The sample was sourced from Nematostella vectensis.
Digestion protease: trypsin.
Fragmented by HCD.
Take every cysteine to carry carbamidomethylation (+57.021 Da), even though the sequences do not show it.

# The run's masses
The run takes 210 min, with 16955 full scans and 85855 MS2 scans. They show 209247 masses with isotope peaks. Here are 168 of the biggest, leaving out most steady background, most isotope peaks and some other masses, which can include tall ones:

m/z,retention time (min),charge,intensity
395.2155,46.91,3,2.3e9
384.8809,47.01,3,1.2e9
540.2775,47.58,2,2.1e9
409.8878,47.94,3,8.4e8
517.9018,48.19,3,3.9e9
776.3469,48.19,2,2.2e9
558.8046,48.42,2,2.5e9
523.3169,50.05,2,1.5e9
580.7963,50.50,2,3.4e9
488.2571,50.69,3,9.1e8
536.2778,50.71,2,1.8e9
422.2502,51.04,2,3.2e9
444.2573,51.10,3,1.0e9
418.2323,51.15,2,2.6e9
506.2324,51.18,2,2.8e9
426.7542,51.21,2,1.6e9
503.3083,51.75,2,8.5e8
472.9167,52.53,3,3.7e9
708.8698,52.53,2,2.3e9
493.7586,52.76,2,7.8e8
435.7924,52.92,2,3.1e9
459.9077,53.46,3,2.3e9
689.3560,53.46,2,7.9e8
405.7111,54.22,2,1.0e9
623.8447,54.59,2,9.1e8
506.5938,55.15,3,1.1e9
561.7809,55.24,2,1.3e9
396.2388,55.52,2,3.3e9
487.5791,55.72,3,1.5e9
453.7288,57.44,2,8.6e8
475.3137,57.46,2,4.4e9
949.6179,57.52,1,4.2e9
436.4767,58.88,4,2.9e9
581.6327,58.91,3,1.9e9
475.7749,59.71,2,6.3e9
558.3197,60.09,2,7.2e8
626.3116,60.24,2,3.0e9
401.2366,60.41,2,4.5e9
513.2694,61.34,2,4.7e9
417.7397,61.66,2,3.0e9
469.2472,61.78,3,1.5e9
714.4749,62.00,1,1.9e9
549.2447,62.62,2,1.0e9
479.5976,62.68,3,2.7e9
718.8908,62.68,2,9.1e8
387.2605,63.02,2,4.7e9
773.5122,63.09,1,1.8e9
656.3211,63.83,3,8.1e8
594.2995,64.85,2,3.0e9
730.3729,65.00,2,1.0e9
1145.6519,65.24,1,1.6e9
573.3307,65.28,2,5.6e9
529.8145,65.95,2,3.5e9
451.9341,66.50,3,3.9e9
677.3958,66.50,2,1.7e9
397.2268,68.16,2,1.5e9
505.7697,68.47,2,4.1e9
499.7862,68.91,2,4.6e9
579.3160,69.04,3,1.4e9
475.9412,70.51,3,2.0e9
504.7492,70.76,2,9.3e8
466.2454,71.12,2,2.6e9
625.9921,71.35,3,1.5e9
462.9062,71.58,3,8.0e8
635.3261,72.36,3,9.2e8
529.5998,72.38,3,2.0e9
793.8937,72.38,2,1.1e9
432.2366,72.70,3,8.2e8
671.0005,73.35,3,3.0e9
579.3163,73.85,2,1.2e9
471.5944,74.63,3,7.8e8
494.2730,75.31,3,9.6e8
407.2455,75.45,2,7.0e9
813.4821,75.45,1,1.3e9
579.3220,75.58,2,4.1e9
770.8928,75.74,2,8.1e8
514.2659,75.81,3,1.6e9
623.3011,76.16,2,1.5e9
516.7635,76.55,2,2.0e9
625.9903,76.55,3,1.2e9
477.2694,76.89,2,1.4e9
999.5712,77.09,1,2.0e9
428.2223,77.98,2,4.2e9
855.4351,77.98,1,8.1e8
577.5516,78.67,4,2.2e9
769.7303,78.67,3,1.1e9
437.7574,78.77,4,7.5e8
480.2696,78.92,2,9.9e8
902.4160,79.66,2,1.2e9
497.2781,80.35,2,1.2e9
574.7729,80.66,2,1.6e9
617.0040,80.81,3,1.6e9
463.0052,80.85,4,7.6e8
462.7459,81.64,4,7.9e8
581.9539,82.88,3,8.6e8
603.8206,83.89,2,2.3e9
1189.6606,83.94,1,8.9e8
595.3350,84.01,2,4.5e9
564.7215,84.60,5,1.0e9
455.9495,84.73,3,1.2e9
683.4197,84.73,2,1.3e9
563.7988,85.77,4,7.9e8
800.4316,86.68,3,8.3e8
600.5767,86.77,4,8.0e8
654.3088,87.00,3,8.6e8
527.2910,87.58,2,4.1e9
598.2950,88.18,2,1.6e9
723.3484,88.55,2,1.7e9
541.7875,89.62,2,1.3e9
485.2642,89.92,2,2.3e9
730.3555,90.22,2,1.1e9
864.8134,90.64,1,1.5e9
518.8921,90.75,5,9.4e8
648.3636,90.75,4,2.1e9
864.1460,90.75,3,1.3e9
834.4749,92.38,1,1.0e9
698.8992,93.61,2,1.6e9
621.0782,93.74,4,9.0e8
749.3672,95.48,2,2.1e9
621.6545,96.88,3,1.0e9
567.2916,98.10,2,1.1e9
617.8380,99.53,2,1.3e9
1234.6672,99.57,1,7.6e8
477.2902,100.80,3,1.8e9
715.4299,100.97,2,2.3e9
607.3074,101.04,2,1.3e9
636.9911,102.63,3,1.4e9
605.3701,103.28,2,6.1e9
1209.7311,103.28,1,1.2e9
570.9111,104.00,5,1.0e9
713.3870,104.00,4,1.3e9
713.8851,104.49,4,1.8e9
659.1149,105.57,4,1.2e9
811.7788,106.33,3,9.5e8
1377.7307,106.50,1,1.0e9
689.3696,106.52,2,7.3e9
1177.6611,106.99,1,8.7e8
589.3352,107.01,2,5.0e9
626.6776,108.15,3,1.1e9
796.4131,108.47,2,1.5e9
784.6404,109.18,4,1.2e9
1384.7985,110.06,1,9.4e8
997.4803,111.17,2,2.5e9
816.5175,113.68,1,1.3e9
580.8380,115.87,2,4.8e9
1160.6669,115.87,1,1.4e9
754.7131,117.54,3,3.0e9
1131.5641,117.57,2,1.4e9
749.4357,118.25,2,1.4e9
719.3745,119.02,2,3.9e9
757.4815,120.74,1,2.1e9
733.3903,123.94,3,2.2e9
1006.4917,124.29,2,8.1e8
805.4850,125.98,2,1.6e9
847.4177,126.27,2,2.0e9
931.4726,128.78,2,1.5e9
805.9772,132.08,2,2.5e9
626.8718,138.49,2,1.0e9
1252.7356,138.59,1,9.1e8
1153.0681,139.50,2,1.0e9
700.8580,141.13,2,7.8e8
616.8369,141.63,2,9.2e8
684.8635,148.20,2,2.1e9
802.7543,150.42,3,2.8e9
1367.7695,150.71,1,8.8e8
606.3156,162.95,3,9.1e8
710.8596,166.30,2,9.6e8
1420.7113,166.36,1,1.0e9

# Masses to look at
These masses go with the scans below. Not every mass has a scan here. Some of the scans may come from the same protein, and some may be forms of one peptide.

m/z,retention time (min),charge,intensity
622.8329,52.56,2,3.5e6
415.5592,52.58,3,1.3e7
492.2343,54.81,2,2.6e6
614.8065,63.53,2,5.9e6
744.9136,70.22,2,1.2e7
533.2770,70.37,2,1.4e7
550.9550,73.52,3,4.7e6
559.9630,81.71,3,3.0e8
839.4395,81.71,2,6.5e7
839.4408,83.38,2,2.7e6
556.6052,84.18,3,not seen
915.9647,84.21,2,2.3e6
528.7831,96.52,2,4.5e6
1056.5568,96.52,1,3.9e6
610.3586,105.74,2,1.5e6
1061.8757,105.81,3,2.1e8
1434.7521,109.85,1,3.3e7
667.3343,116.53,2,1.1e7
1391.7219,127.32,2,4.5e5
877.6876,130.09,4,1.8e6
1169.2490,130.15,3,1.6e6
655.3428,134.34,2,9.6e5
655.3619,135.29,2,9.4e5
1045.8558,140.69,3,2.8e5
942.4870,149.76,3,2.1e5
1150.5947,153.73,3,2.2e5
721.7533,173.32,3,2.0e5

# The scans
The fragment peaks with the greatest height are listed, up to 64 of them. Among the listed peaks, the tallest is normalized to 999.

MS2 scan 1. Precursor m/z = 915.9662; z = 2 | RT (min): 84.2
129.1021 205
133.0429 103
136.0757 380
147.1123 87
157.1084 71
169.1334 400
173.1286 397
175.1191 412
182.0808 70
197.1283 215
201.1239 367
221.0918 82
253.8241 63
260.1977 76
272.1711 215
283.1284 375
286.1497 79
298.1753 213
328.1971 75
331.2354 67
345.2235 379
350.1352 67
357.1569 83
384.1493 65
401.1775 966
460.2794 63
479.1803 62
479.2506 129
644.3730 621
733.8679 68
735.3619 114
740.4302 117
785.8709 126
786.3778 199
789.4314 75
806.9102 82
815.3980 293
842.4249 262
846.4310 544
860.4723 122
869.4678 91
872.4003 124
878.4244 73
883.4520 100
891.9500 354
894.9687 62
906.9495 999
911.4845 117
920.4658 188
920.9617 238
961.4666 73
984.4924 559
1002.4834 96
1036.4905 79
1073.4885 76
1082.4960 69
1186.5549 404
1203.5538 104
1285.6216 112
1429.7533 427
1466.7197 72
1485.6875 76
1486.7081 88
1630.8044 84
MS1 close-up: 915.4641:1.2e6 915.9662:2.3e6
Matched peaks: 175.1191 is y1, 345.2235 is y3, 644.3730 is y6, 846.4310 is y8, 961.4666 is y9, 1429.7533 is y13, 286.1497 is b2, 401.1775 is b3, 740.4302 is b6, 869.4678 is b7, 984.4924 is b8, 1186.5549 is b10, 1285.6216 is b11, 1485.6875 is b13, 157.1084 is y1-18, 328.1971 is y3-17, 1073.4885 is y10-17, 384.1493 is b3-17, 906.9495 is precursor-17(2+)
Best hit: REDLIIEDSDVAEAVR isolated at M+1
Est. probability: 99%
Protein: Cytochrome b-c1 complex subunit 7 (NEMVEDRAFT_v1g170417, A7SGK8)

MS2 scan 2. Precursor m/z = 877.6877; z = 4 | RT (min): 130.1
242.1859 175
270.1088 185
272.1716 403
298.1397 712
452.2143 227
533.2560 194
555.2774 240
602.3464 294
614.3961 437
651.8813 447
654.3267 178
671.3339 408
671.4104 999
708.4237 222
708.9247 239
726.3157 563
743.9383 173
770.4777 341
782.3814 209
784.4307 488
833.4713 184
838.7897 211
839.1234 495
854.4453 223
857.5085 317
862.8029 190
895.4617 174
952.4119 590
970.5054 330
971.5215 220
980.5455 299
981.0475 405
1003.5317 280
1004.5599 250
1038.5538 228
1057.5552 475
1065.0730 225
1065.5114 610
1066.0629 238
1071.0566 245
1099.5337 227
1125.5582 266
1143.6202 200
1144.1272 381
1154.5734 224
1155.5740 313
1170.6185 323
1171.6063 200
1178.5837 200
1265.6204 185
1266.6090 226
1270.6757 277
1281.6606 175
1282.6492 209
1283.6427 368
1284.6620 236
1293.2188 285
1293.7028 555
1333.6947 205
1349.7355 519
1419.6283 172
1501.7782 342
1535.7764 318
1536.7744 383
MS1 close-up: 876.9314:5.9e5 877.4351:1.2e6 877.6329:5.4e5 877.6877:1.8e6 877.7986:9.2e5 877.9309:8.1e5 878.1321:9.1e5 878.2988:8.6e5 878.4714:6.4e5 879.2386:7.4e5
Matched peaks: 272.1716 is y2, 671.3339 is y6, 784.4307 is y7, 970.5054 is y8, 1057.5552 is y9, 1170.6185 is y10, 1333.6947 is y11, 1501.7782 is y13, 1071.0566 is y19(2+), 726.3157 is b6, 952.4119 is b8, 1065.5114 is b9, 533.2560 is b9(2+), 1178.5837 is b10, 1265.6204 is b11, 654.3267 is y6-17, 270.1088 is int. GN(+0.98)P
Best hit: NHPYDVPEIISTPIEQGN(+0.98)PAYLSWIGENVPR isolated at M+1
Est. probability: 50%
Runners-up: NHPYDVPEIISTPIEQGNPAYLSWIGENVPR isolated at M+2 (25%); NHPYDVPEIISTPIEQ(+0.98)GNPAYLSWIGENVPR isolated at M+1 (10%)
Protein: Protein CutA homolog (NEMVEDRAFT_v1g247162, A7SSM1)

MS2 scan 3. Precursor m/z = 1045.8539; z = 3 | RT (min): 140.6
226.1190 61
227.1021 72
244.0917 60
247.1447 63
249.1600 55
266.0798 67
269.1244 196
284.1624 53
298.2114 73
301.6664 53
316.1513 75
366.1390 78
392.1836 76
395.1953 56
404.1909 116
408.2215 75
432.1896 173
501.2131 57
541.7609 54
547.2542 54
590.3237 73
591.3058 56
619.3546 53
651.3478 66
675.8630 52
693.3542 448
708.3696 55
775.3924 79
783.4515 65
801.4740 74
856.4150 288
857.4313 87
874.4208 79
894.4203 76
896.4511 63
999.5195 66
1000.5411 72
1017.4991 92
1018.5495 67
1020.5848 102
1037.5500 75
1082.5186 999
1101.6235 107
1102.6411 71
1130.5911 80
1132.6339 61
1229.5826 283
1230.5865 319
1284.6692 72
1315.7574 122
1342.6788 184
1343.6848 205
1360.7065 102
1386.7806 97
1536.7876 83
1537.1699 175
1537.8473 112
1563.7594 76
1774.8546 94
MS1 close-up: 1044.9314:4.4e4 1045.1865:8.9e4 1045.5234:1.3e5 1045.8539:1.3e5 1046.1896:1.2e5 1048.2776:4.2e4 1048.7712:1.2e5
Matched peaks: 693.3542 is y6, 856.4150 is y7, 1082.5186 is y9, 541.7609 is y9(2+), 1229.5826 is y10, 1342.6788 is y11, 1018.5495 is b10, 1360.7065 is b13, 1000.5411 is b10-18, 1343.6848 is b13-17, 1774.8546 is b17-17, 227.1021 is int. PE, 244.0917 is int. QD, 269.1244 is int. PNG, 432.1896 is int. PNGY, 547.2542 is int. PSSFQ, 1230.5865 is y10 13C
Best hit: QTVTISGLFAQDVPNGYLFPEYPSSFQK isolated at M+2
Est. probability: 50%
Runners-up: QTVTISGLFAQDVPN(+0.98)GYLFPEYPSSFQK isolated at M+1 (35%)
Protein: ATP-grasp domain-containing protein (NEMVEDRAFT_v1g237361, A7SLX8)

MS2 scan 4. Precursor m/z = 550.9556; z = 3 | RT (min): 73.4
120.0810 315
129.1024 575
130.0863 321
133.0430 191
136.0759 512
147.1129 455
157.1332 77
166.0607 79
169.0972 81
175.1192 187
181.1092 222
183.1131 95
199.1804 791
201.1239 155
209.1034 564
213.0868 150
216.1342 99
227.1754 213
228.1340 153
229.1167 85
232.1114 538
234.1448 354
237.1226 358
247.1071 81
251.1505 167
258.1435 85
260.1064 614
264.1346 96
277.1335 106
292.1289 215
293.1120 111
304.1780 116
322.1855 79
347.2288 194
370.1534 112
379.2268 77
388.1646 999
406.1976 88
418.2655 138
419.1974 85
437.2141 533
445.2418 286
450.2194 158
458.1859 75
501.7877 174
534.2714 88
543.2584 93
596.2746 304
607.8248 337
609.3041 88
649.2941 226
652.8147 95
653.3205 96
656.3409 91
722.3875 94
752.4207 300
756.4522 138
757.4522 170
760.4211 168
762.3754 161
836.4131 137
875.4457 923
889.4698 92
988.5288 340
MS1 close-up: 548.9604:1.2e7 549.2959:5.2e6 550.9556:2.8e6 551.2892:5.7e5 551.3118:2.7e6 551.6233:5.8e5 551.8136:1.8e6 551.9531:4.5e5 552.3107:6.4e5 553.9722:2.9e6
Matched peaks: 147.1129 is y1, 234.1448 is y2, 347.2288 is y3, 752.4207 is y6, 889.4698 is y7, 445.2418 is y7(2+), 501.7877 is y8(2+), 607.8248 is y10(2+), 209.1034 is b2, 322.1855 is b3, 437.2141 is b4, 534.2714 is b5, 649.2941 is b6, 762.3754 is b7, 450.2194 is b8(2+), 596.2746 is b10(2+), 652.8147 is b11(2+), 129.1024 is y1-18, 130.0863 is y1-17, 216.1342 is y2-18, 304.1780 is b3-18, 181.1092 is a2, 406.1976 is int. YEL, 543.2584 is int. LHYE, 136.0759 is immonium Y, 653.3205 is b11(2+) 13C
Best hit: HALDPDLHYELLSK
Est. probability: 99%
Protein: ATP-grasp domain-containing protein (NEMVEDRAFT_v1g237361, A7SLX8)

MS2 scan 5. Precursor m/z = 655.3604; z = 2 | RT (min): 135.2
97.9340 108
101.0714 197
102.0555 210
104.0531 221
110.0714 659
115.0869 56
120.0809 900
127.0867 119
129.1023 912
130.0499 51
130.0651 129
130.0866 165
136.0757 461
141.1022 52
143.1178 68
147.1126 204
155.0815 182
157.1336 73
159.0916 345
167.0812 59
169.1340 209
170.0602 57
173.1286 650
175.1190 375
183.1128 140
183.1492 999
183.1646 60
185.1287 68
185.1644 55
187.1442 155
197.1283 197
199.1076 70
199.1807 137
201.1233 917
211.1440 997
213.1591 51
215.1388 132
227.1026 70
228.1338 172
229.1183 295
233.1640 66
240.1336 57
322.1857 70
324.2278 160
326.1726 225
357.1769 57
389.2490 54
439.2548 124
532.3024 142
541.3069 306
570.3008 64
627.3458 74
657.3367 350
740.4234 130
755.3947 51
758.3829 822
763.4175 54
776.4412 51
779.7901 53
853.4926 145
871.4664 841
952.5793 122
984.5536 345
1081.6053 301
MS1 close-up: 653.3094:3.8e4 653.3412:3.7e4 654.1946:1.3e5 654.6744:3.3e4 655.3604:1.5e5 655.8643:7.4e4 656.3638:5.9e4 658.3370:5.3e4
Matched peaks: 175.1190 is y1, 322.1857 is y2, 570.3008 is y4, 657.3367 is y5, 758.3829 is y6, 871.4664 is y7, 984.5536 is y8, 1081.6053 is y9, 541.3069 is y9(2+), 229.1183 is b2, 326.1726 is b3, 439.2548 is b4, 740.4234 is b7, 532.3024 is y9-18(2+), 201.1233 is a2, 324.2278 is int. LPL, 120.0809 is immonium F
Best hit: DLPLLTSTFFR
Est. probability: 99%
Protein: Uncharacterized protein (NEMVEDRAFT_v1g181820, A7RTR9)

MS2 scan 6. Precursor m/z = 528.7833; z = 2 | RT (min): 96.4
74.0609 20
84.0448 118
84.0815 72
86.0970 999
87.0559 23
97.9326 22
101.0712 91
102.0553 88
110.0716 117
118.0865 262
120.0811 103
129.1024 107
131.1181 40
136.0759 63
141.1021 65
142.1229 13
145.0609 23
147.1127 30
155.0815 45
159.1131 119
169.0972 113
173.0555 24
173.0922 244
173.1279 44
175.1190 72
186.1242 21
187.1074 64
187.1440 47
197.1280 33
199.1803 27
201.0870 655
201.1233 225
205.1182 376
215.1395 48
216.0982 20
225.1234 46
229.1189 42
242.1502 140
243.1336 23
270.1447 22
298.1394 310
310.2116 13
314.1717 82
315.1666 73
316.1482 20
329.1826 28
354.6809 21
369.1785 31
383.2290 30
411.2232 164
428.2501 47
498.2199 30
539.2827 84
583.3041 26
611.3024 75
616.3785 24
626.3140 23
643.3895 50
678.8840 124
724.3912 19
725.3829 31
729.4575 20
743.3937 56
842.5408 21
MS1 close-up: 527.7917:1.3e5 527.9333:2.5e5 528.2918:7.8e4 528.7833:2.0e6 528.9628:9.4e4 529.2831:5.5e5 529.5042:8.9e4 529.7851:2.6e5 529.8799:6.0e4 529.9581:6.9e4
Matched peaks: 118.0865 is y1, 205.1182 is y2, 743.3937 is y7, 201.0870 is b2, 314.1717 is b3, 411.2232 is b4, 611.3024 is b6, 724.3912 is b7, 187.1074 is y2-18, 315.1666 is y3-18, 316.1482 is y3-17, 428.2501 is y4-18, 725.3829 is y7-18, 173.0922 is a2, 383.2290 is a4, 141.1021 is int. PA-28, 169.0972 is int. PA, 215.1395 is int. EL-28, 216.0982 is int. QS, 225.1234 is int. EL-18, 242.1502 is int. LQ, 243.1336 is int. EL, 298.1394 is int. PAE, 329.1826 is int. LQS, 539.2827 is int. PAELQ, 626.3140 is int. PAELQS, 84.0448 is immonium E-18, 86.0970 is immonium L/I, 101.0712 is immonium Q, 102.0553 is immonium E
Best hit: AELPAELQSV
Est. probability: 99%
Protein: Zinc finger protein 706 (NEMVEDRAFT_v1g89657, A7RQF4)

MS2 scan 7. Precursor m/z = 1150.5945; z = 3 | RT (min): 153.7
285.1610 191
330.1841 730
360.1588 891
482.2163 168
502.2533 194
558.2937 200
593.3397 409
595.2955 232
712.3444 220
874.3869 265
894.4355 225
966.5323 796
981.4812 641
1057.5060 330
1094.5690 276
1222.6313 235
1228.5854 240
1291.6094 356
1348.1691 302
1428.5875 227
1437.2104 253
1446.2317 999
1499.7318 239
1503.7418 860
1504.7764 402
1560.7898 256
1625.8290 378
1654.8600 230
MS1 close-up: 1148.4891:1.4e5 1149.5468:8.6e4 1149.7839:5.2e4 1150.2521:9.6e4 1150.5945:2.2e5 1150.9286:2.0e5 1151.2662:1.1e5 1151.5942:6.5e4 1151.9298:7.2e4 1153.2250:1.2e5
Matched peaks: 593.3397 is y5, 894.4355 is y7, 981.4812 is y8, 1094.5690 is y9, 1222.6313 is y10, 1291.6094 is y22(2+), 1348.1691 is y23(2+), 1446.2317 is y25(2+), 1503.7418 is y26(2+), 1625.8290 is y28(2+), 330.1841 is b3, 558.2937 is b5, 1437.2104 is y25-18(2+), 360.1588 is int. MLD
Best hit: VVMLDPVLTSALINKNEEMEQLSWDALFSR isolated at M+1
Est. probability: 90%
Protein: Uncharacterized protein (NEMVEDRAFT_v1g181820, A7RTR9)

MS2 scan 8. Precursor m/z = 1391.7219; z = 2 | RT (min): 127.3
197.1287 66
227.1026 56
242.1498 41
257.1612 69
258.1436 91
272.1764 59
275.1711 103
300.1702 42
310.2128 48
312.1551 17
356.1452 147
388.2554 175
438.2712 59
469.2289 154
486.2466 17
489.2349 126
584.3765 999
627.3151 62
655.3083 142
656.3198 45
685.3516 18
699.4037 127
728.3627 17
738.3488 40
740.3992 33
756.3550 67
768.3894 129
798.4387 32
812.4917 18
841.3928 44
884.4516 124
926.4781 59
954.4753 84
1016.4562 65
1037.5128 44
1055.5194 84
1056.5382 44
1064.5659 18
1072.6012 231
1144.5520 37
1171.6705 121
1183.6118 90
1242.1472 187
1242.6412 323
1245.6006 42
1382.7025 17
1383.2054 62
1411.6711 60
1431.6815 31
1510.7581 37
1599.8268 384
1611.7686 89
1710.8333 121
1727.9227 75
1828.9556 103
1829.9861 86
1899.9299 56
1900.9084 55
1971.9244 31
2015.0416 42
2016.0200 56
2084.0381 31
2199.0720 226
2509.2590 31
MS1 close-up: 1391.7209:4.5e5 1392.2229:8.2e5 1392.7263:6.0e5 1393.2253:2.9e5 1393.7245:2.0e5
Matched peaks: 275.1711 is y2, 388.2554 is y3, 584.3765 is y5, 699.4037 is y6, 812.4917 is y7, 1072.6012 is y9, 1171.6705 is y10, 1599.8268 is y14, 1727.9227 is y15, 1828.9556 is y16, 2015.0416 is y17, 1064.5659 is y18(2+), 1242.1472 is y21(2+), 300.1702 is b2, 655.3083 is b5, 768.3894 is b6, 954.4753 is b7, 1055.5194 is b8, 1183.6118 is b9, 1611.7686 is b13, 1710.8333 is b14, 2084.0381 is b17, 2199.0720 is b18, 257.1612 is y2-18, 258.1436 is y2-17, 1037.5128 is b8-18, 272.1764 is a2, 627.3151 is a5, 740.3992 is a6, 926.4781 is a7, 1382.7025 is precursor-18(2+), 1383.2054 is precursor-17(2+), 197.1287 is int. VP, 227.1026 is int. PE, 242.1498 is int. IQ, 310.2128 is int. PVI, 312.1551 is int. DVP, 356.1452 is int. PEE, 438.2712 is int. PVIQ, 469.2289 is int. LPEE, 489.2349 is int. PYLD, 685.3516 is int. PYLDPV, 756.3550 is int. PEELWT, 1242.6412 is y21(2+) 13C
Best hit: WLPEELWTKPSEDVPYLDPVIQK
Est. probability: 99%
Protein: Cytochrome b-c1 complex subunit 7 (NEMVEDRAFT_v1g170417, A7SGK8)

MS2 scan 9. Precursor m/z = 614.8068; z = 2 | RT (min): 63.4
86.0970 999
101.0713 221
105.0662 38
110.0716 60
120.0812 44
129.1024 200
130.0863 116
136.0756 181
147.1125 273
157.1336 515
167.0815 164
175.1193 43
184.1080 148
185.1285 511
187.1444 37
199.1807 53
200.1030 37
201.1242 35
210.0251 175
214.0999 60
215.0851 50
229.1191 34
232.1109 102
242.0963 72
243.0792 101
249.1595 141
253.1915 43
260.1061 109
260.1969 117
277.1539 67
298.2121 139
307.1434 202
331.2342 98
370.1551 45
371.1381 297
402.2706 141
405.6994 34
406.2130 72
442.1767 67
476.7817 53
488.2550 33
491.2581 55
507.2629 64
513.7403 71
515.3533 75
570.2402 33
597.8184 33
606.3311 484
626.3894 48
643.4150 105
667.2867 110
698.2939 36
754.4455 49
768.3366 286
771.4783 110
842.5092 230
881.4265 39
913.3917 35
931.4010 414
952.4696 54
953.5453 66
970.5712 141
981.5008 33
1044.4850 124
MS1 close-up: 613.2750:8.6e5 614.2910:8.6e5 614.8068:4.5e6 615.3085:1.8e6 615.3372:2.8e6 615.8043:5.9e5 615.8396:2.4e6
Matched peaks: 147.1125 is y1, 307.1434 is y2, 406.2130 is y3, 507.2629 is y4, 667.2867 is y5, 768.3366 is y6, 931.4010 is y7, 1044.4850 is y8, 185.1285 is b2, 298.2121 is b3, 129.1024 is y1-18, 130.0863 is y1-17, 913.3917 is y7-18, 513.7403 is y8-18(2+), 157.1336 is a2, 201.1242 is int. TV, 232.1109 is int. VC-28, 249.1595 is int. IY-28, 260.1061 is int. VC, 277.1539 is int. IY, 86.0970 is immonium L/I, 136.0756 is immonium Y
Best hit: ALIYTCTVCK
Est. probability: 99%
Protein: Zinc finger protein 706 (NEMVEDRAFT_v1g89657, A7RQF4)

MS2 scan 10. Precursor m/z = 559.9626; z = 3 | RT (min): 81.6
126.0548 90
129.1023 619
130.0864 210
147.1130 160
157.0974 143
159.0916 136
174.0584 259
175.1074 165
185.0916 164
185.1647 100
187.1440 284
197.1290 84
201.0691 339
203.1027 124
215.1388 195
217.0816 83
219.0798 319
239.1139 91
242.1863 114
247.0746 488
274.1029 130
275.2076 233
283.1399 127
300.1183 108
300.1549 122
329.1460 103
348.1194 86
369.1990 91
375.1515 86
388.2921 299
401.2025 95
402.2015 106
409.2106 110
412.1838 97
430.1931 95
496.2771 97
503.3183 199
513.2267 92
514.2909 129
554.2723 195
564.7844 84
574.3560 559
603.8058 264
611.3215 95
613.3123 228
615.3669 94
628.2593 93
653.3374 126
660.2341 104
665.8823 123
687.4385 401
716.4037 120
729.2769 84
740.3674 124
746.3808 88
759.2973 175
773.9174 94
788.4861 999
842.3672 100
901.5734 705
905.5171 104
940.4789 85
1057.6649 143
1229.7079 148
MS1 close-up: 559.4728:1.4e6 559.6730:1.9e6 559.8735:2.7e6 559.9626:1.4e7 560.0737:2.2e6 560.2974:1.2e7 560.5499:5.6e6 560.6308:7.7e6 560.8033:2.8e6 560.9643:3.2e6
Matched peaks: 147.1130 is y1, 275.2076 is y2, 388.2921 is y3, 503.3183 is y4, 574.3560 is y5, 687.4385 is y6, 788.4861 is y7, 901.5734 is y8, 1057.6649 is y10, 1229.7079 is y12, 665.8823 is y13(2+), 716.4037 is y14(2+), 773.9174 is y15(2+), 247.0746 is b2, 348.1194 is b3, 129.1023 is y1-18, 130.0864 is y1-17, 660.2341 is b7-18, 759.2973 is b8-18, 219.0798 is a2, 157.0974 is int. GV, 175.1074 is int. TT-28, 185.0916 is int. TT-18, 187.1440 is int. IT-28, 197.1290 is int. IT-18, 203.1027 is int. TT, 215.1388 is int. IT, 217.0816 is int. DT, 242.1863 is int. LK, 274.1029 is int. TGD, 300.1549 is int. IAD, 329.1460 is int. GDGV, 375.1515 is int. DTTG, 401.2025 is int. TIAD
Best hit: MDTTGDGVITIADLKK
Est. probability: 99%
Protein: EF-hand domain-containing protein (NEMVEDRAFT_v1g131227, A7STK5)

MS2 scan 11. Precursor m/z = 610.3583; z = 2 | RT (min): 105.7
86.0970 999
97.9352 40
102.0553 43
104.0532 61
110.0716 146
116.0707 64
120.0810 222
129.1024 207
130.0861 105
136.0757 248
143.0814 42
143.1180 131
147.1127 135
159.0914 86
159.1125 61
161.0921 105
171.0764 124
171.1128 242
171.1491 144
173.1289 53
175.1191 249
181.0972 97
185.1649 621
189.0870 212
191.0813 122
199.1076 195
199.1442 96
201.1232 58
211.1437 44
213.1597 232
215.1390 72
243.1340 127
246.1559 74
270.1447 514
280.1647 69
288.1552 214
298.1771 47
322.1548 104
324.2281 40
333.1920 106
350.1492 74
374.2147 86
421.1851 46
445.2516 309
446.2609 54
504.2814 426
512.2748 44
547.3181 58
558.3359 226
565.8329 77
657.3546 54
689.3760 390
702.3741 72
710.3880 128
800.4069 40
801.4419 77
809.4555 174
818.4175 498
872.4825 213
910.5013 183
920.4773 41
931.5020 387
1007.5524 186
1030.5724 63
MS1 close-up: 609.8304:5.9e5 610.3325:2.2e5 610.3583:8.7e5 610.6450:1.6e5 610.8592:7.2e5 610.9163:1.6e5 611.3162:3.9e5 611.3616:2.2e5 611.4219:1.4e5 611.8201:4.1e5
Matched peaks: 147.1127 is y1, 333.1920 is y2, 547.3181 is y4, 710.3880 is y5, 809.4555 is y6, 910.5013 is y7, 1007.5524 is y8, 504.2814 is y8(2+), 213.1597 is b2, 129.1024 is y1-18, 130.0861 is y1-17, 185.1649 is a2, 280.1647 is int. PTV-18, 298.1771 is int. PTV, 86.0970 is immonium L/I, 136.0757 is immonium Y, 159.0914 is immonium W
Best hit: VIPTVYTLWK
Est. probability: 99%
Protein: Uncharacterized protein (NEMVEDRAFT_v1g181820, A7RTR9)

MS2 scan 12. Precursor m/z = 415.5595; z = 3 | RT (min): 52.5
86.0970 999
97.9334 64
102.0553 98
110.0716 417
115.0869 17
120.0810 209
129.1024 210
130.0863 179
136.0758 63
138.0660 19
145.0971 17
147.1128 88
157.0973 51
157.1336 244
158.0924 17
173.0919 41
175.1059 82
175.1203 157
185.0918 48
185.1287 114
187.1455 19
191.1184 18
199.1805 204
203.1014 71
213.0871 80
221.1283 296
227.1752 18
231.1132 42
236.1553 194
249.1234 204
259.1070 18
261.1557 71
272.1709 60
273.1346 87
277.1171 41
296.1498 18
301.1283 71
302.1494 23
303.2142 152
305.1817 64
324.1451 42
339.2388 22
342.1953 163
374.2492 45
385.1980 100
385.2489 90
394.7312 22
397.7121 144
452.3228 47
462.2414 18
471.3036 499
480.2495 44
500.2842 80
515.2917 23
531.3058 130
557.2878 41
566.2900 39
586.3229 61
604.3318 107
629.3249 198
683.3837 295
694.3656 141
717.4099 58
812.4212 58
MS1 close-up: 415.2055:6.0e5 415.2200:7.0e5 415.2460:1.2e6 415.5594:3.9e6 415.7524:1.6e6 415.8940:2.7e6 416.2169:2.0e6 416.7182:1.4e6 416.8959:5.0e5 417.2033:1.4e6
Matched peaks: 175.1203 is y1, 303.2142 is y2, 374.2492 is y3, 471.3036 is y4, 236.1553 is y4(2+), 586.3229 is y5, 683.3837 is y6, 342.1953 is y6(2+), 812.4212 is y7, 480.2495 is y8(2+), 566.2900 is y10(2+), 185.1287 is b2, 158.0924 is y1-17, 397.7121 is y7-18(2+), 557.2878 is y10-18(2+), 157.1336 is a2, 145.0971 is int. AT-28, 173.0919 is int. AT, 185.0918 is int. PD-28, 213.0871 is int. PD, 221.1283 is int. TF-28, 231.1132 is int. TF-18, 249.1234 is int. TF, 259.1070 is int. FE-18, 277.1171 is int. FE, 86.0970 is immonium L/I, 102.0553 is immonium E, 120.0810 is immonium F
Best hit: LATFEPDPAKR
Est. probability: 99%
Protein: EF-hand domain-containing protein (NEMVEDRAFT_v1g131227, A7STK5)

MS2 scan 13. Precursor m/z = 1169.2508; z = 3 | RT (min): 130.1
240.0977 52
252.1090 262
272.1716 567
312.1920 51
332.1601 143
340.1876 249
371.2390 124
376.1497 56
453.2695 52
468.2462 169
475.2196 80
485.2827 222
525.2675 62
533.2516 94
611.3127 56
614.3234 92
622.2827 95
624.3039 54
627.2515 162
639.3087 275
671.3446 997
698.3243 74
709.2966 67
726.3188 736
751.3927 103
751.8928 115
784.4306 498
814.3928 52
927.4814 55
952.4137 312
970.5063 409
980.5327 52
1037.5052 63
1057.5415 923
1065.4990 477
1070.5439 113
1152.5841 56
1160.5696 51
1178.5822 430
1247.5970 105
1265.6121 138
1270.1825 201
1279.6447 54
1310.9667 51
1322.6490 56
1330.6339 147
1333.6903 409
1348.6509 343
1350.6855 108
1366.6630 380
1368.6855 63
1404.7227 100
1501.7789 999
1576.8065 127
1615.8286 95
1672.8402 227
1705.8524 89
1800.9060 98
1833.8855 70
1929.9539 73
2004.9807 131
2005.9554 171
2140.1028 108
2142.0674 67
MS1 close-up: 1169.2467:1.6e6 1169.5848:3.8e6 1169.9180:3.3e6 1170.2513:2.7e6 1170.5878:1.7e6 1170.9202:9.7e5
Matched peaks: 272.1716 is y2, 371.2390 is y3, 485.2827 is y4, 614.3234 is y5, 671.3446 is y6, 784.4306 is y7, 970.5063 is y8, 1057.5415 is y9, 1333.6903 is y11, 1404.7227 is y12, 1501.7789 is y13, 751.3927 is y13(2+), 1615.8286 is y14, 1672.8402 is y15, 1800.9060 is y16, 1929.9539 is y17, 1070.5439 is y19(2+), 252.1090 is b2, 627.2515 is b5, 726.3188 is b6, 952.4137 is b8, 1065.4990 is b9, 533.2516 is b9(2+), 1178.5822 is b10, 1265.6121 is b11, 1366.6630 is b12, 1576.8065 is b14, 1705.8524 is b15, 1833.8855 is b16, 2004.9807 is b18, 709.2966 is b6-17, 1160.5696 is b10-18, 1247.5970 is b11-18, 624.3039 is b11-18(2+), 1348.6509 is b12-18, 698.3243 is a6, 1037.5052 is a9, 312.1920 is int. TPI, 332.1601 is int. PAY, 340.1876 is int. PEI, 376.1497 is int. PYD, 453.2695 is int. PEII, 468.2462 is int. PIEQ, 475.2196 is int. PYDV, 525.2675 is int. PIEQG, 639.3087 is int. PIEQGN, 751.8928 is y13(2+) 13C
Best hit: NHPYDVPEIISTPIEQGNPAYLSWIGENVPR
Est. probability: 99%
Protein: Protein CutA homolog (NEMVEDRAFT_v1g247162, A7SSM1)

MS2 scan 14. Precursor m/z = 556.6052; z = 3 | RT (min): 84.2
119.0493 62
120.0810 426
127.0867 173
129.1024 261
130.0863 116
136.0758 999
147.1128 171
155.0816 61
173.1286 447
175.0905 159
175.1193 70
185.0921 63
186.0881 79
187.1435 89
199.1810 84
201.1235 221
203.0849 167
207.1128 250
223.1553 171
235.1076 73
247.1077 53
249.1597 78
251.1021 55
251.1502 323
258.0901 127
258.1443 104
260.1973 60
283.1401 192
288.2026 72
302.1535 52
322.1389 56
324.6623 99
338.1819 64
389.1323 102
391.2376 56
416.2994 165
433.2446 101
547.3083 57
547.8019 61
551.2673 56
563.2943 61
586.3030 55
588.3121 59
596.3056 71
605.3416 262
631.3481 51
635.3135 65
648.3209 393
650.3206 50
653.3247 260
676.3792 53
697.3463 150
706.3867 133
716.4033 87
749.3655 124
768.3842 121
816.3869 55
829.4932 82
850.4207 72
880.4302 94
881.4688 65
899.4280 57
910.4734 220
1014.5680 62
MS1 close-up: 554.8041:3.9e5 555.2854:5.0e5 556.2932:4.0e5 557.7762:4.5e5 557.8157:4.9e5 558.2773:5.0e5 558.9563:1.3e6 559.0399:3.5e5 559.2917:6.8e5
Matched peaks: 147.1128 is y1, 260.1973 is y2, 391.2376 is y3, 551.2673 is y4, 648.3209 is y5, 324.6623 is y5(2+), 749.3655 is y6, 850.4207 is y7, 251.1502 is b2, 338.1819 is b3, 653.3247 is b6, 816.3869 is b7, 129.1024 is y1-18, 130.0863 is y1-17, 635.3135 is b6-18, 899.4280 is b8-18, 223.1553 is a2, 389.1323 is int. PCM, 136.0758 is immonium Y
Best hit: HLSLSDYTTPCMLK isolated at M+2
Est. probability: 99%
Protein: ATP-grasp domain-containing protein (NEMVEDRAFT_v1g237361, A7SLX8)

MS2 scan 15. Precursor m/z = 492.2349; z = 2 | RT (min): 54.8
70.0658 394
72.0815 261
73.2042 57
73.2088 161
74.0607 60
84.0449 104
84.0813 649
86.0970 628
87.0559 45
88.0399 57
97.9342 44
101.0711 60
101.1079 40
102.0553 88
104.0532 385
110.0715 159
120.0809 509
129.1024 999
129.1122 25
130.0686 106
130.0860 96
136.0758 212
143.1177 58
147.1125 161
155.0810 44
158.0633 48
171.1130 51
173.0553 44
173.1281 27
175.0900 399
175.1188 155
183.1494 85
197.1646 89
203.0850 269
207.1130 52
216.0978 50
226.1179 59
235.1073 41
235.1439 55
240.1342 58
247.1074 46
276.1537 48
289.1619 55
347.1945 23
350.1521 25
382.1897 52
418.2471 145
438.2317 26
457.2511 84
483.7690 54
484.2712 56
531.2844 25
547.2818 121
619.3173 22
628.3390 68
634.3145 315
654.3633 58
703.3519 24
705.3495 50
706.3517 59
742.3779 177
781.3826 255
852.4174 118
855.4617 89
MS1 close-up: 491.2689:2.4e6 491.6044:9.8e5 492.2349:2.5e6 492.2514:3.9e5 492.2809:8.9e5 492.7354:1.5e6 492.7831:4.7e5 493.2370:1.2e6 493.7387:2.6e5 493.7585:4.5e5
Matched peaks: 175.1188 is y1, 547.2818 is y5, 634.3145 is y6, 781.3826 is y7, 852.4174 is y8, 203.0850 is b2, 350.1521 is b3, 382.1897 is y7-18(2+), 175.0900 is a2, 72.0815 is immonium V, 84.0449 is immonium E-18, 102.0553 is immonium E, 104.0532 is immonium M, 120.0809 is immonium F, 129.1122 is immonium R
Best hit: MAFSEGSVR
Est. probability: 99%
Protein: Carbohydrate-binding domain-containing protein (NEMVEDRAFT_v1g113088, A7SC99)

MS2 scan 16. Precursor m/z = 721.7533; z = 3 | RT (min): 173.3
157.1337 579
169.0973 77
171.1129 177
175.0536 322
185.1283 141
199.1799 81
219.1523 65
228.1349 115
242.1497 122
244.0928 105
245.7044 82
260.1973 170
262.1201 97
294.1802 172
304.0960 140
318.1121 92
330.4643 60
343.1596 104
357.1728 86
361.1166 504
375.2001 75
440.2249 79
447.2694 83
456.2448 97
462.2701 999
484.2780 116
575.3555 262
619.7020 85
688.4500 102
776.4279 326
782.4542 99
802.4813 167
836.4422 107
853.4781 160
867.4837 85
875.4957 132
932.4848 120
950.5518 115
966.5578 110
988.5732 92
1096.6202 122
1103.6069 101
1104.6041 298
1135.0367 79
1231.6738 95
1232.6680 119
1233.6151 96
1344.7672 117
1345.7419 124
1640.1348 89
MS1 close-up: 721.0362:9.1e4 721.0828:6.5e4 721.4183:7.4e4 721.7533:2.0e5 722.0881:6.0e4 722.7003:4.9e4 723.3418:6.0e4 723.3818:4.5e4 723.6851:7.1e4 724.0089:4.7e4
Matched peaks: 294.1802 is y2, 462.2701 is y4, 575.3555 is y5, 802.4813 is y7, 1096.6202 is y9, 171.1129 is b2, 242.1497 is b3, 484.2780 is b5, 853.4781 is b9, 966.5578 is b10, 836.4422 is b9-17, 375.2001 is int. FNI
Best hit: VAALEVQAALVFFNILPAFK isolated at M+2
Est. probability: 99%
Protein: Fibronectin type-III domain-containing protein (NEMVEDRAFT_v1g242500, A7S317)

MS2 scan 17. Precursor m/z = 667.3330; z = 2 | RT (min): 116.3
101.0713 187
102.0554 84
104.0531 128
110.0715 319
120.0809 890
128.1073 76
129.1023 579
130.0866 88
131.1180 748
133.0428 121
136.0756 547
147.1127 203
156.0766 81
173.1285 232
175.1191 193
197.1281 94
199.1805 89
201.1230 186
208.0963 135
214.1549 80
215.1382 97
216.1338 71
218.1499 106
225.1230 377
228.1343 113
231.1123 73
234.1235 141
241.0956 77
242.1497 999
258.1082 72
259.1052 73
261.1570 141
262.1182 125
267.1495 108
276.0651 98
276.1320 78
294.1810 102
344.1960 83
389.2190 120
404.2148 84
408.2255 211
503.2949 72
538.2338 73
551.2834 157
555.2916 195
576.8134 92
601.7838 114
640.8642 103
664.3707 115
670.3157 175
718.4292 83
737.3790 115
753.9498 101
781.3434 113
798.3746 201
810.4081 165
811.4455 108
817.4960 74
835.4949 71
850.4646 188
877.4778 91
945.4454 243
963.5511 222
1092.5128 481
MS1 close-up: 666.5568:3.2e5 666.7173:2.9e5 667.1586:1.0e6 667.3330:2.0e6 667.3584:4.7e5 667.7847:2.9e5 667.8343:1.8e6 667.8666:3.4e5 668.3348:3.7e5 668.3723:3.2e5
Matched peaks: 147.1127 is y1, 294.1810 is y2, 408.2255 is y3, 555.2916 is y4, 670.3157 is y5, 798.3746 is y6, 945.4454 is y7, 1092.5128 is y8, 242.1497 is b2, 389.2190 is b3, 129.1023 is y1-18, 130.0866 is y1-17, 781.3434 is y6-17, 601.7838 is y9-18(2+), 225.1230 is b2-17, 214.1549 is a2, 101.0713 is immonium Q, 120.0809 is immonium F
Best hit: LQFFQDFNFK
Est. probability: 99%
Protein: Carbohydrate-binding domain-containing protein (NEMVEDRAFT_v1g113088, A7SC99)

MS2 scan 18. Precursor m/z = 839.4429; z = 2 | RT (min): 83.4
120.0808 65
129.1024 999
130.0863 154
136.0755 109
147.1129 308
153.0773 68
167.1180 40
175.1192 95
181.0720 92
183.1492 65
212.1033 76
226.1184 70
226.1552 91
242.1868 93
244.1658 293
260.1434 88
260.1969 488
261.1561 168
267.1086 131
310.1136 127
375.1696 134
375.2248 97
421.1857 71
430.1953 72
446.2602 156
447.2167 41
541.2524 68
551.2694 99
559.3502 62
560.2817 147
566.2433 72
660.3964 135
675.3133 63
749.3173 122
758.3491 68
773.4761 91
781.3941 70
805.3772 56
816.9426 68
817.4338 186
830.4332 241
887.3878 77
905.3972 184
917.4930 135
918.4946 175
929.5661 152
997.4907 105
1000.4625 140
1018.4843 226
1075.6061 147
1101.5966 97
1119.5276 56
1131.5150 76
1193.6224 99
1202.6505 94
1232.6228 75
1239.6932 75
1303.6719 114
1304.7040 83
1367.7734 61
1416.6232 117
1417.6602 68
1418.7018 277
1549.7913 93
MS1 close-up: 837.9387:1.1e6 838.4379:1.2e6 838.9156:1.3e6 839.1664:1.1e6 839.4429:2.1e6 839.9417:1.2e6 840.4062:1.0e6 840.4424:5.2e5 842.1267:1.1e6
Matched peaks: 147.1129 is y1, 260.1969 is y2, 375.2248 is y3, 446.2602 is y4, 559.3502 is y5, 660.3964 is y6, 773.4761 is y7, 929.5661 is y9, 1101.5966 is y11, 1202.6505 is y12, 1549.7913 is y15, 260.1434 is b2, 375.1696 is b3, 749.3173 is b7, 905.3972 is b9, 1018.4843 is b10, 1119.5276 is b11, 560.2817 is b11(2+), 1232.6228 is b12, 1303.6719 is b13, 1418.7018 is b14, 129.1024 is y1-18, 130.0863 is y1-17, 242.1868 is y2-18, 887.3878 is b9-18, 1000.4625 is b10-18, 551.2694 is b11-18(2+), 830.4332 is precursor-18(2+)
Best hit: KMDTTGDGVITIADLK
Est. probability: 99%
Protein: EF-hand domain-containing protein (NEMVEDRAFT_v1g131227, A7STK5)

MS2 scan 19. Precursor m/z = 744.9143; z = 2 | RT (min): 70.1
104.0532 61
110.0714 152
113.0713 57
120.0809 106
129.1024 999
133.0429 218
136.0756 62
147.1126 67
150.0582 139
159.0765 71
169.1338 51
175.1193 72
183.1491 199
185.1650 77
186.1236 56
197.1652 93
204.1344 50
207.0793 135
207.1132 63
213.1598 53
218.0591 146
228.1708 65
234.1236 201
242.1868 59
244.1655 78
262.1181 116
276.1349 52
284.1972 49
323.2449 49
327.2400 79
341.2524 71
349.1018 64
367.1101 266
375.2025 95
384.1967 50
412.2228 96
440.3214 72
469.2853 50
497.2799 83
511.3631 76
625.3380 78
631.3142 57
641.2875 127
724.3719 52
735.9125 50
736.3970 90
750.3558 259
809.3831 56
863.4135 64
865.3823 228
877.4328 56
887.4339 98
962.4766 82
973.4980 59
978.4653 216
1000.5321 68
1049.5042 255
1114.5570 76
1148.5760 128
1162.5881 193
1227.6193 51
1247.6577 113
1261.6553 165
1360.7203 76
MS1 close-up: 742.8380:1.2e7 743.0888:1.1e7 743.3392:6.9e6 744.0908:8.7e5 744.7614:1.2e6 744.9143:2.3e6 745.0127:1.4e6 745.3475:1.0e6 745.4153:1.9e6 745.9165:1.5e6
Matched peaks: 147.1126 is y1, 204.1344 is y2, 863.4135 is y8, 962.4766 is y9, 1148.5760 is y11, 1247.6577 is y12, 1360.7203 is y13, 242.1868 is b2, 341.2524 is b3, 129.1024 is y1-18, 186.1236 is y2-18, 323.2449 is b3-18, 735.9125 is precursor-18(2+), 736.3970 is precursor-17(2+)
Best hit: KLVSVVDELNSTGK
Est. probability: 85%
Protein: ATP-grasp domain-containing protein (NEMVEDRAFT_v1g237361, A7SLX8)
Probably co-isolated: KVVLALDGSVNSMR, charge 2, m/z 744.91; its peaks: 175.1193 is y1, 228.1708 is b2, 327.2400 is b3, 440.3214 is b4, 511.3631 is b5, 750.3558 is y7, 865.3823 is y8, 978.4653 is y9, 1049.5042 is y10, 1162.5881 is y11, 1261.6553 is y12

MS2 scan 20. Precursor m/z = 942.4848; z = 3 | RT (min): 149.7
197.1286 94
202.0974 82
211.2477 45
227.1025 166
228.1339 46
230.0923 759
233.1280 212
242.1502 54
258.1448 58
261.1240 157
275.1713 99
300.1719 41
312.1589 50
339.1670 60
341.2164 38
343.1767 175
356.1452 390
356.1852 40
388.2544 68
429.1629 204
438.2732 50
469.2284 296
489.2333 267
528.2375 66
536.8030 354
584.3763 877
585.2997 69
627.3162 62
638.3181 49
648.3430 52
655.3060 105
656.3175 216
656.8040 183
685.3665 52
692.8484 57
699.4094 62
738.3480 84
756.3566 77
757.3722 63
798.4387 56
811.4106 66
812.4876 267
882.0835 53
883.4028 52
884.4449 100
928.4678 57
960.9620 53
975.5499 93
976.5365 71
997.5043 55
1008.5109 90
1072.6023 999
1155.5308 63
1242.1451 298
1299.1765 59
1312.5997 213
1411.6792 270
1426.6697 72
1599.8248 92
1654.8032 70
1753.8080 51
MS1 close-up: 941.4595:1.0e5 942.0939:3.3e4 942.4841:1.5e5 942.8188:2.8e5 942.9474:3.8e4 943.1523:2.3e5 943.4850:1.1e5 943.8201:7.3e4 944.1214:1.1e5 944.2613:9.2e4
Relative to scan 8, the neutral mass is about 43.00 Da heavier. Shared peaks include that scan's y2, y3, y5, y6, y7, y9, y14 and y21(2+). Moved by the same mass: scan 8's b2 to 343.1767.
Matched peaks: 275.1713 is y2, 388.2544 is y3, 584.3763 is y5, 699.4094 is y6, 812.4876 is y7, 975.5499 is y8, 1072.6023 is y9, 536.8030 is y9(2+), 1599.8248 is y14, 1242.1451 is y21(2+), 230.0923 is b1, 343.1767 is b2, 258.1448 is y2-17, 202.0974 is a1, 197.1286 is int. VP, 227.1025 is int. PE, 233.1280 is int. PY-28, 242.1502 is int. IQ, 261.1240 is int. PY, 300.1719 is int. LW, 341.2164 is int. VIQ, 356.1452 is int. PEE, 429.1629 is int. PSED, 438.2732 is int. PVIQ, 469.2284 is int. LPEE, 489.2333 is int. PYLD, 655.3060 is int. PEELW, 756.3566 is int. PEELWT
Best hit: (+43.01)-WLPEELWTKPSEDVPYLDPVIQK
Est. probability: 90%
Protein: Cytochrome b-c1 complex subunit 7 (NEMVEDRAFT_v1g170417, A7SGK8)

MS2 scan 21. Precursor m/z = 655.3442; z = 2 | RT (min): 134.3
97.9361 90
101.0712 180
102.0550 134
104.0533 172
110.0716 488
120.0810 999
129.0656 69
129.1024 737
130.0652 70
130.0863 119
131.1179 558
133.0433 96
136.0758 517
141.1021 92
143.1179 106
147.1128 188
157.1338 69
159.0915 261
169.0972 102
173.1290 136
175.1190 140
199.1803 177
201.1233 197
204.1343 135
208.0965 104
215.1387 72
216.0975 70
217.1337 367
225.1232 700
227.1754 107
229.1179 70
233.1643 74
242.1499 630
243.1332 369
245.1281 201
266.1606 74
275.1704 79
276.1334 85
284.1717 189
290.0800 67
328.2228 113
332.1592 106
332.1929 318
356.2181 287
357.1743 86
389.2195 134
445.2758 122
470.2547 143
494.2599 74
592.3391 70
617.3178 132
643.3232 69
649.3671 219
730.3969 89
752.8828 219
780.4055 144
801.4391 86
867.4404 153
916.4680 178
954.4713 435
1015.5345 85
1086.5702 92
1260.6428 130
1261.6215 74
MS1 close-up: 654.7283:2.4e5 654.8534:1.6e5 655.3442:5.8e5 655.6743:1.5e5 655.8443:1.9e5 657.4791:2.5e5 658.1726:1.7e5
Matched peaks: 147.1128 is y1, 204.1343 is y2, 275.1704 is y3, 332.1929 is y4, 445.2758 is y5, 592.3391 is y6, 649.3671 is y7, 780.4055 is y8, 867.4404 is y9, 954.4713 is y10, 243.1332 is b2, 356.2181 is b3, 129.1024 is y1-18, 130.0863 is y1-17, 225.1232 is b2-18, 102.0550 is a1, 215.1387 is a2, 328.2228 is a3, 242.1499 is int. IGA, 389.2195 is int. FIGA, 104.0533 is immonium M, 120.0810 is immonium F
Best hit: (+42.01)-SLISSMGFIGAGK
Est. probability: 99%
Protein: Pyrroline-5-carboxylate reductase (NEMVEDRAFT_v1g160797, A7RN43)

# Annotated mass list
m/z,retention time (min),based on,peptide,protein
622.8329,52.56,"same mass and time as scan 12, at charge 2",LATFEPDPAKR,EF-hand domain-containing protein (A7STK5)
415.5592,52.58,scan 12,LATFEPDPAKR,EF-hand domain-containing protein (A7STK5)
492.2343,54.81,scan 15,MAFSEGSVR,Carbohydrate-binding domain-containing protein (A7SC99)
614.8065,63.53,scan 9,ALIYTCTVCK,Zinc finger protein 706 (A7RQF4)
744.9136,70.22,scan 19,KLVSVVDELNSTGK,ATP-grasp domain-containing protein (A7SLX8)
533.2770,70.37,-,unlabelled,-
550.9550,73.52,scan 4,HALDPDLHYELLSK,ATP-grasp domain-containing protein (A7SLX8)
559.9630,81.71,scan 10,MDTTGDGVITIADLKK,EF-hand domain-containing protein (A7STK5)
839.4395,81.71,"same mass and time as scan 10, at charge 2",MDTTGDGVITIADLKK,EF-hand domain-containing protein (A7STK5)
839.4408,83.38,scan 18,KMDTTGDGVITIADLK,EF-hand domain-containing protein (A7STK5)
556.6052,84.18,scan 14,HLSLSDYTTPCMLK isolated at M+2,ATP-grasp domain-containing protein (A7SLX8)
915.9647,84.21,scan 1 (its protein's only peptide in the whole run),REDLIIEDSDVAEAVR isolated at M+1,Cytochrome b-c1 complex subunit 7 (A7SGK8) (rests on one peptide)
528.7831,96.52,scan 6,AELPAELQSV,Zinc finger protein 706 (A7RQF4)
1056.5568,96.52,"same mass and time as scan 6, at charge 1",AELPAELQSV,Zinc finger protein 706 (A7RQF4)
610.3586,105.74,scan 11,VIPTVYTLWK,Uncharacterized protein (A7RTR9)
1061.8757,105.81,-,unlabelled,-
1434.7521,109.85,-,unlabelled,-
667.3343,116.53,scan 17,LQFFQDFNFK,Carbohydrate-binding domain-containing protein (A7SC99)
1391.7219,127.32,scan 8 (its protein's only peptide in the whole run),WLPEELWTKPSEDVPYLDPVIQK,Cytochrome b-c1 complex subunit 7 (A7SGK8) (rests on one peptide)
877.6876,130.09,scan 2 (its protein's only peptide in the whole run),NHPYDVPEIISTPIEQGN(+0.98)PAYLSWIGENVPR isolated at M+1 (uncertain),Protein CutA homolog (A7SSM1) (rests on one peptide)
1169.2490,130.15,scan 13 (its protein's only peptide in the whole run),NHPYDVPEIISTPIEQGNPAYLSWIGENVPR,Protein CutA homolog (A7SSM1) (rests on one peptide)
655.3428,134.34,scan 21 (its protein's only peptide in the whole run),(+42.01)-SLISSMGFIGAGK,Pyrroline-5-carboxylate reductase (A7RN43) (rests on one peptide)
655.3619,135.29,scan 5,DLPLLTSTFFR,Uncharacterized protein (A7RTR9)
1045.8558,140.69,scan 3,QTVTISGLFAQDVPNGYLFPEYPSSFQK isolated at M+2 (uncertain),ATP-grasp domain-containing protein (A7SLX8)
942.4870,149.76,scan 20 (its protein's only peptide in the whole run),(+43.01)-WLPEELWTKPSEDVPYLDPVIQK,Cytochrome b-c1 complex subunit 7 (A7SGK8) (rests on one peptide)
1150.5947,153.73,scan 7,VVMLDPVLTSALINKNEEMEQLSWDALFSR isolated at M+1,Uncharacterized protein (A7RTR9)
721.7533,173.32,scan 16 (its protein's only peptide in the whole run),VAALEVQAALVFFNILPAFK isolated at M+2,Fibronectin type-III domain-containing protein (A7S317) (rests on one peptide)

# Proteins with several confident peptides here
- Scans 1, 8 and 20: 2 peptides of Cytochrome b-c1 complex subunit 7 (NEMVEDRAFT_v1g170417, A7SGK8). These scans cover residues 39-54 and 80-102 of its 116 residues.
- Scans 3, 4, 14 and 19: 4 peptides of ATP-grasp domain-containing protein (NEMVEDRAFT_v1g237361, A7SLX8). These scans cover residues 8-35, 129-142, 155-168 and 336-349 of its 390 residues.
- Scans 5, 7 and 11: 3 peptides of Uncharacterized protein (NEMVEDRAFT_v1g181820, A7RTR9). These scans cover residues 79-88, 317-327 and 468-497 of its 619 residues.
- Scans 6 and 9: 2 peptides of Zinc finger protein 706 (NEMVEDRAFT_v1g89657, A7RQF4). These scans cover residues 36-45 and 65-74 of its 74 residues.
- Scans 10, 12 and 18: 3 peptides of EF-hand domain-containing protein (NEMVEDRAFT_v1g131227, A7STK5). These scans cover residues 123-139 and 164-174 of its 192 residues.
- Scans 15 and 17: 2 peptides of Carbohydrate-binding domain-containing protein (NEMVEDRAFT_v1g113088, A7SC99). These scans cover residues 38-46 and 180-189 of its 208 residues.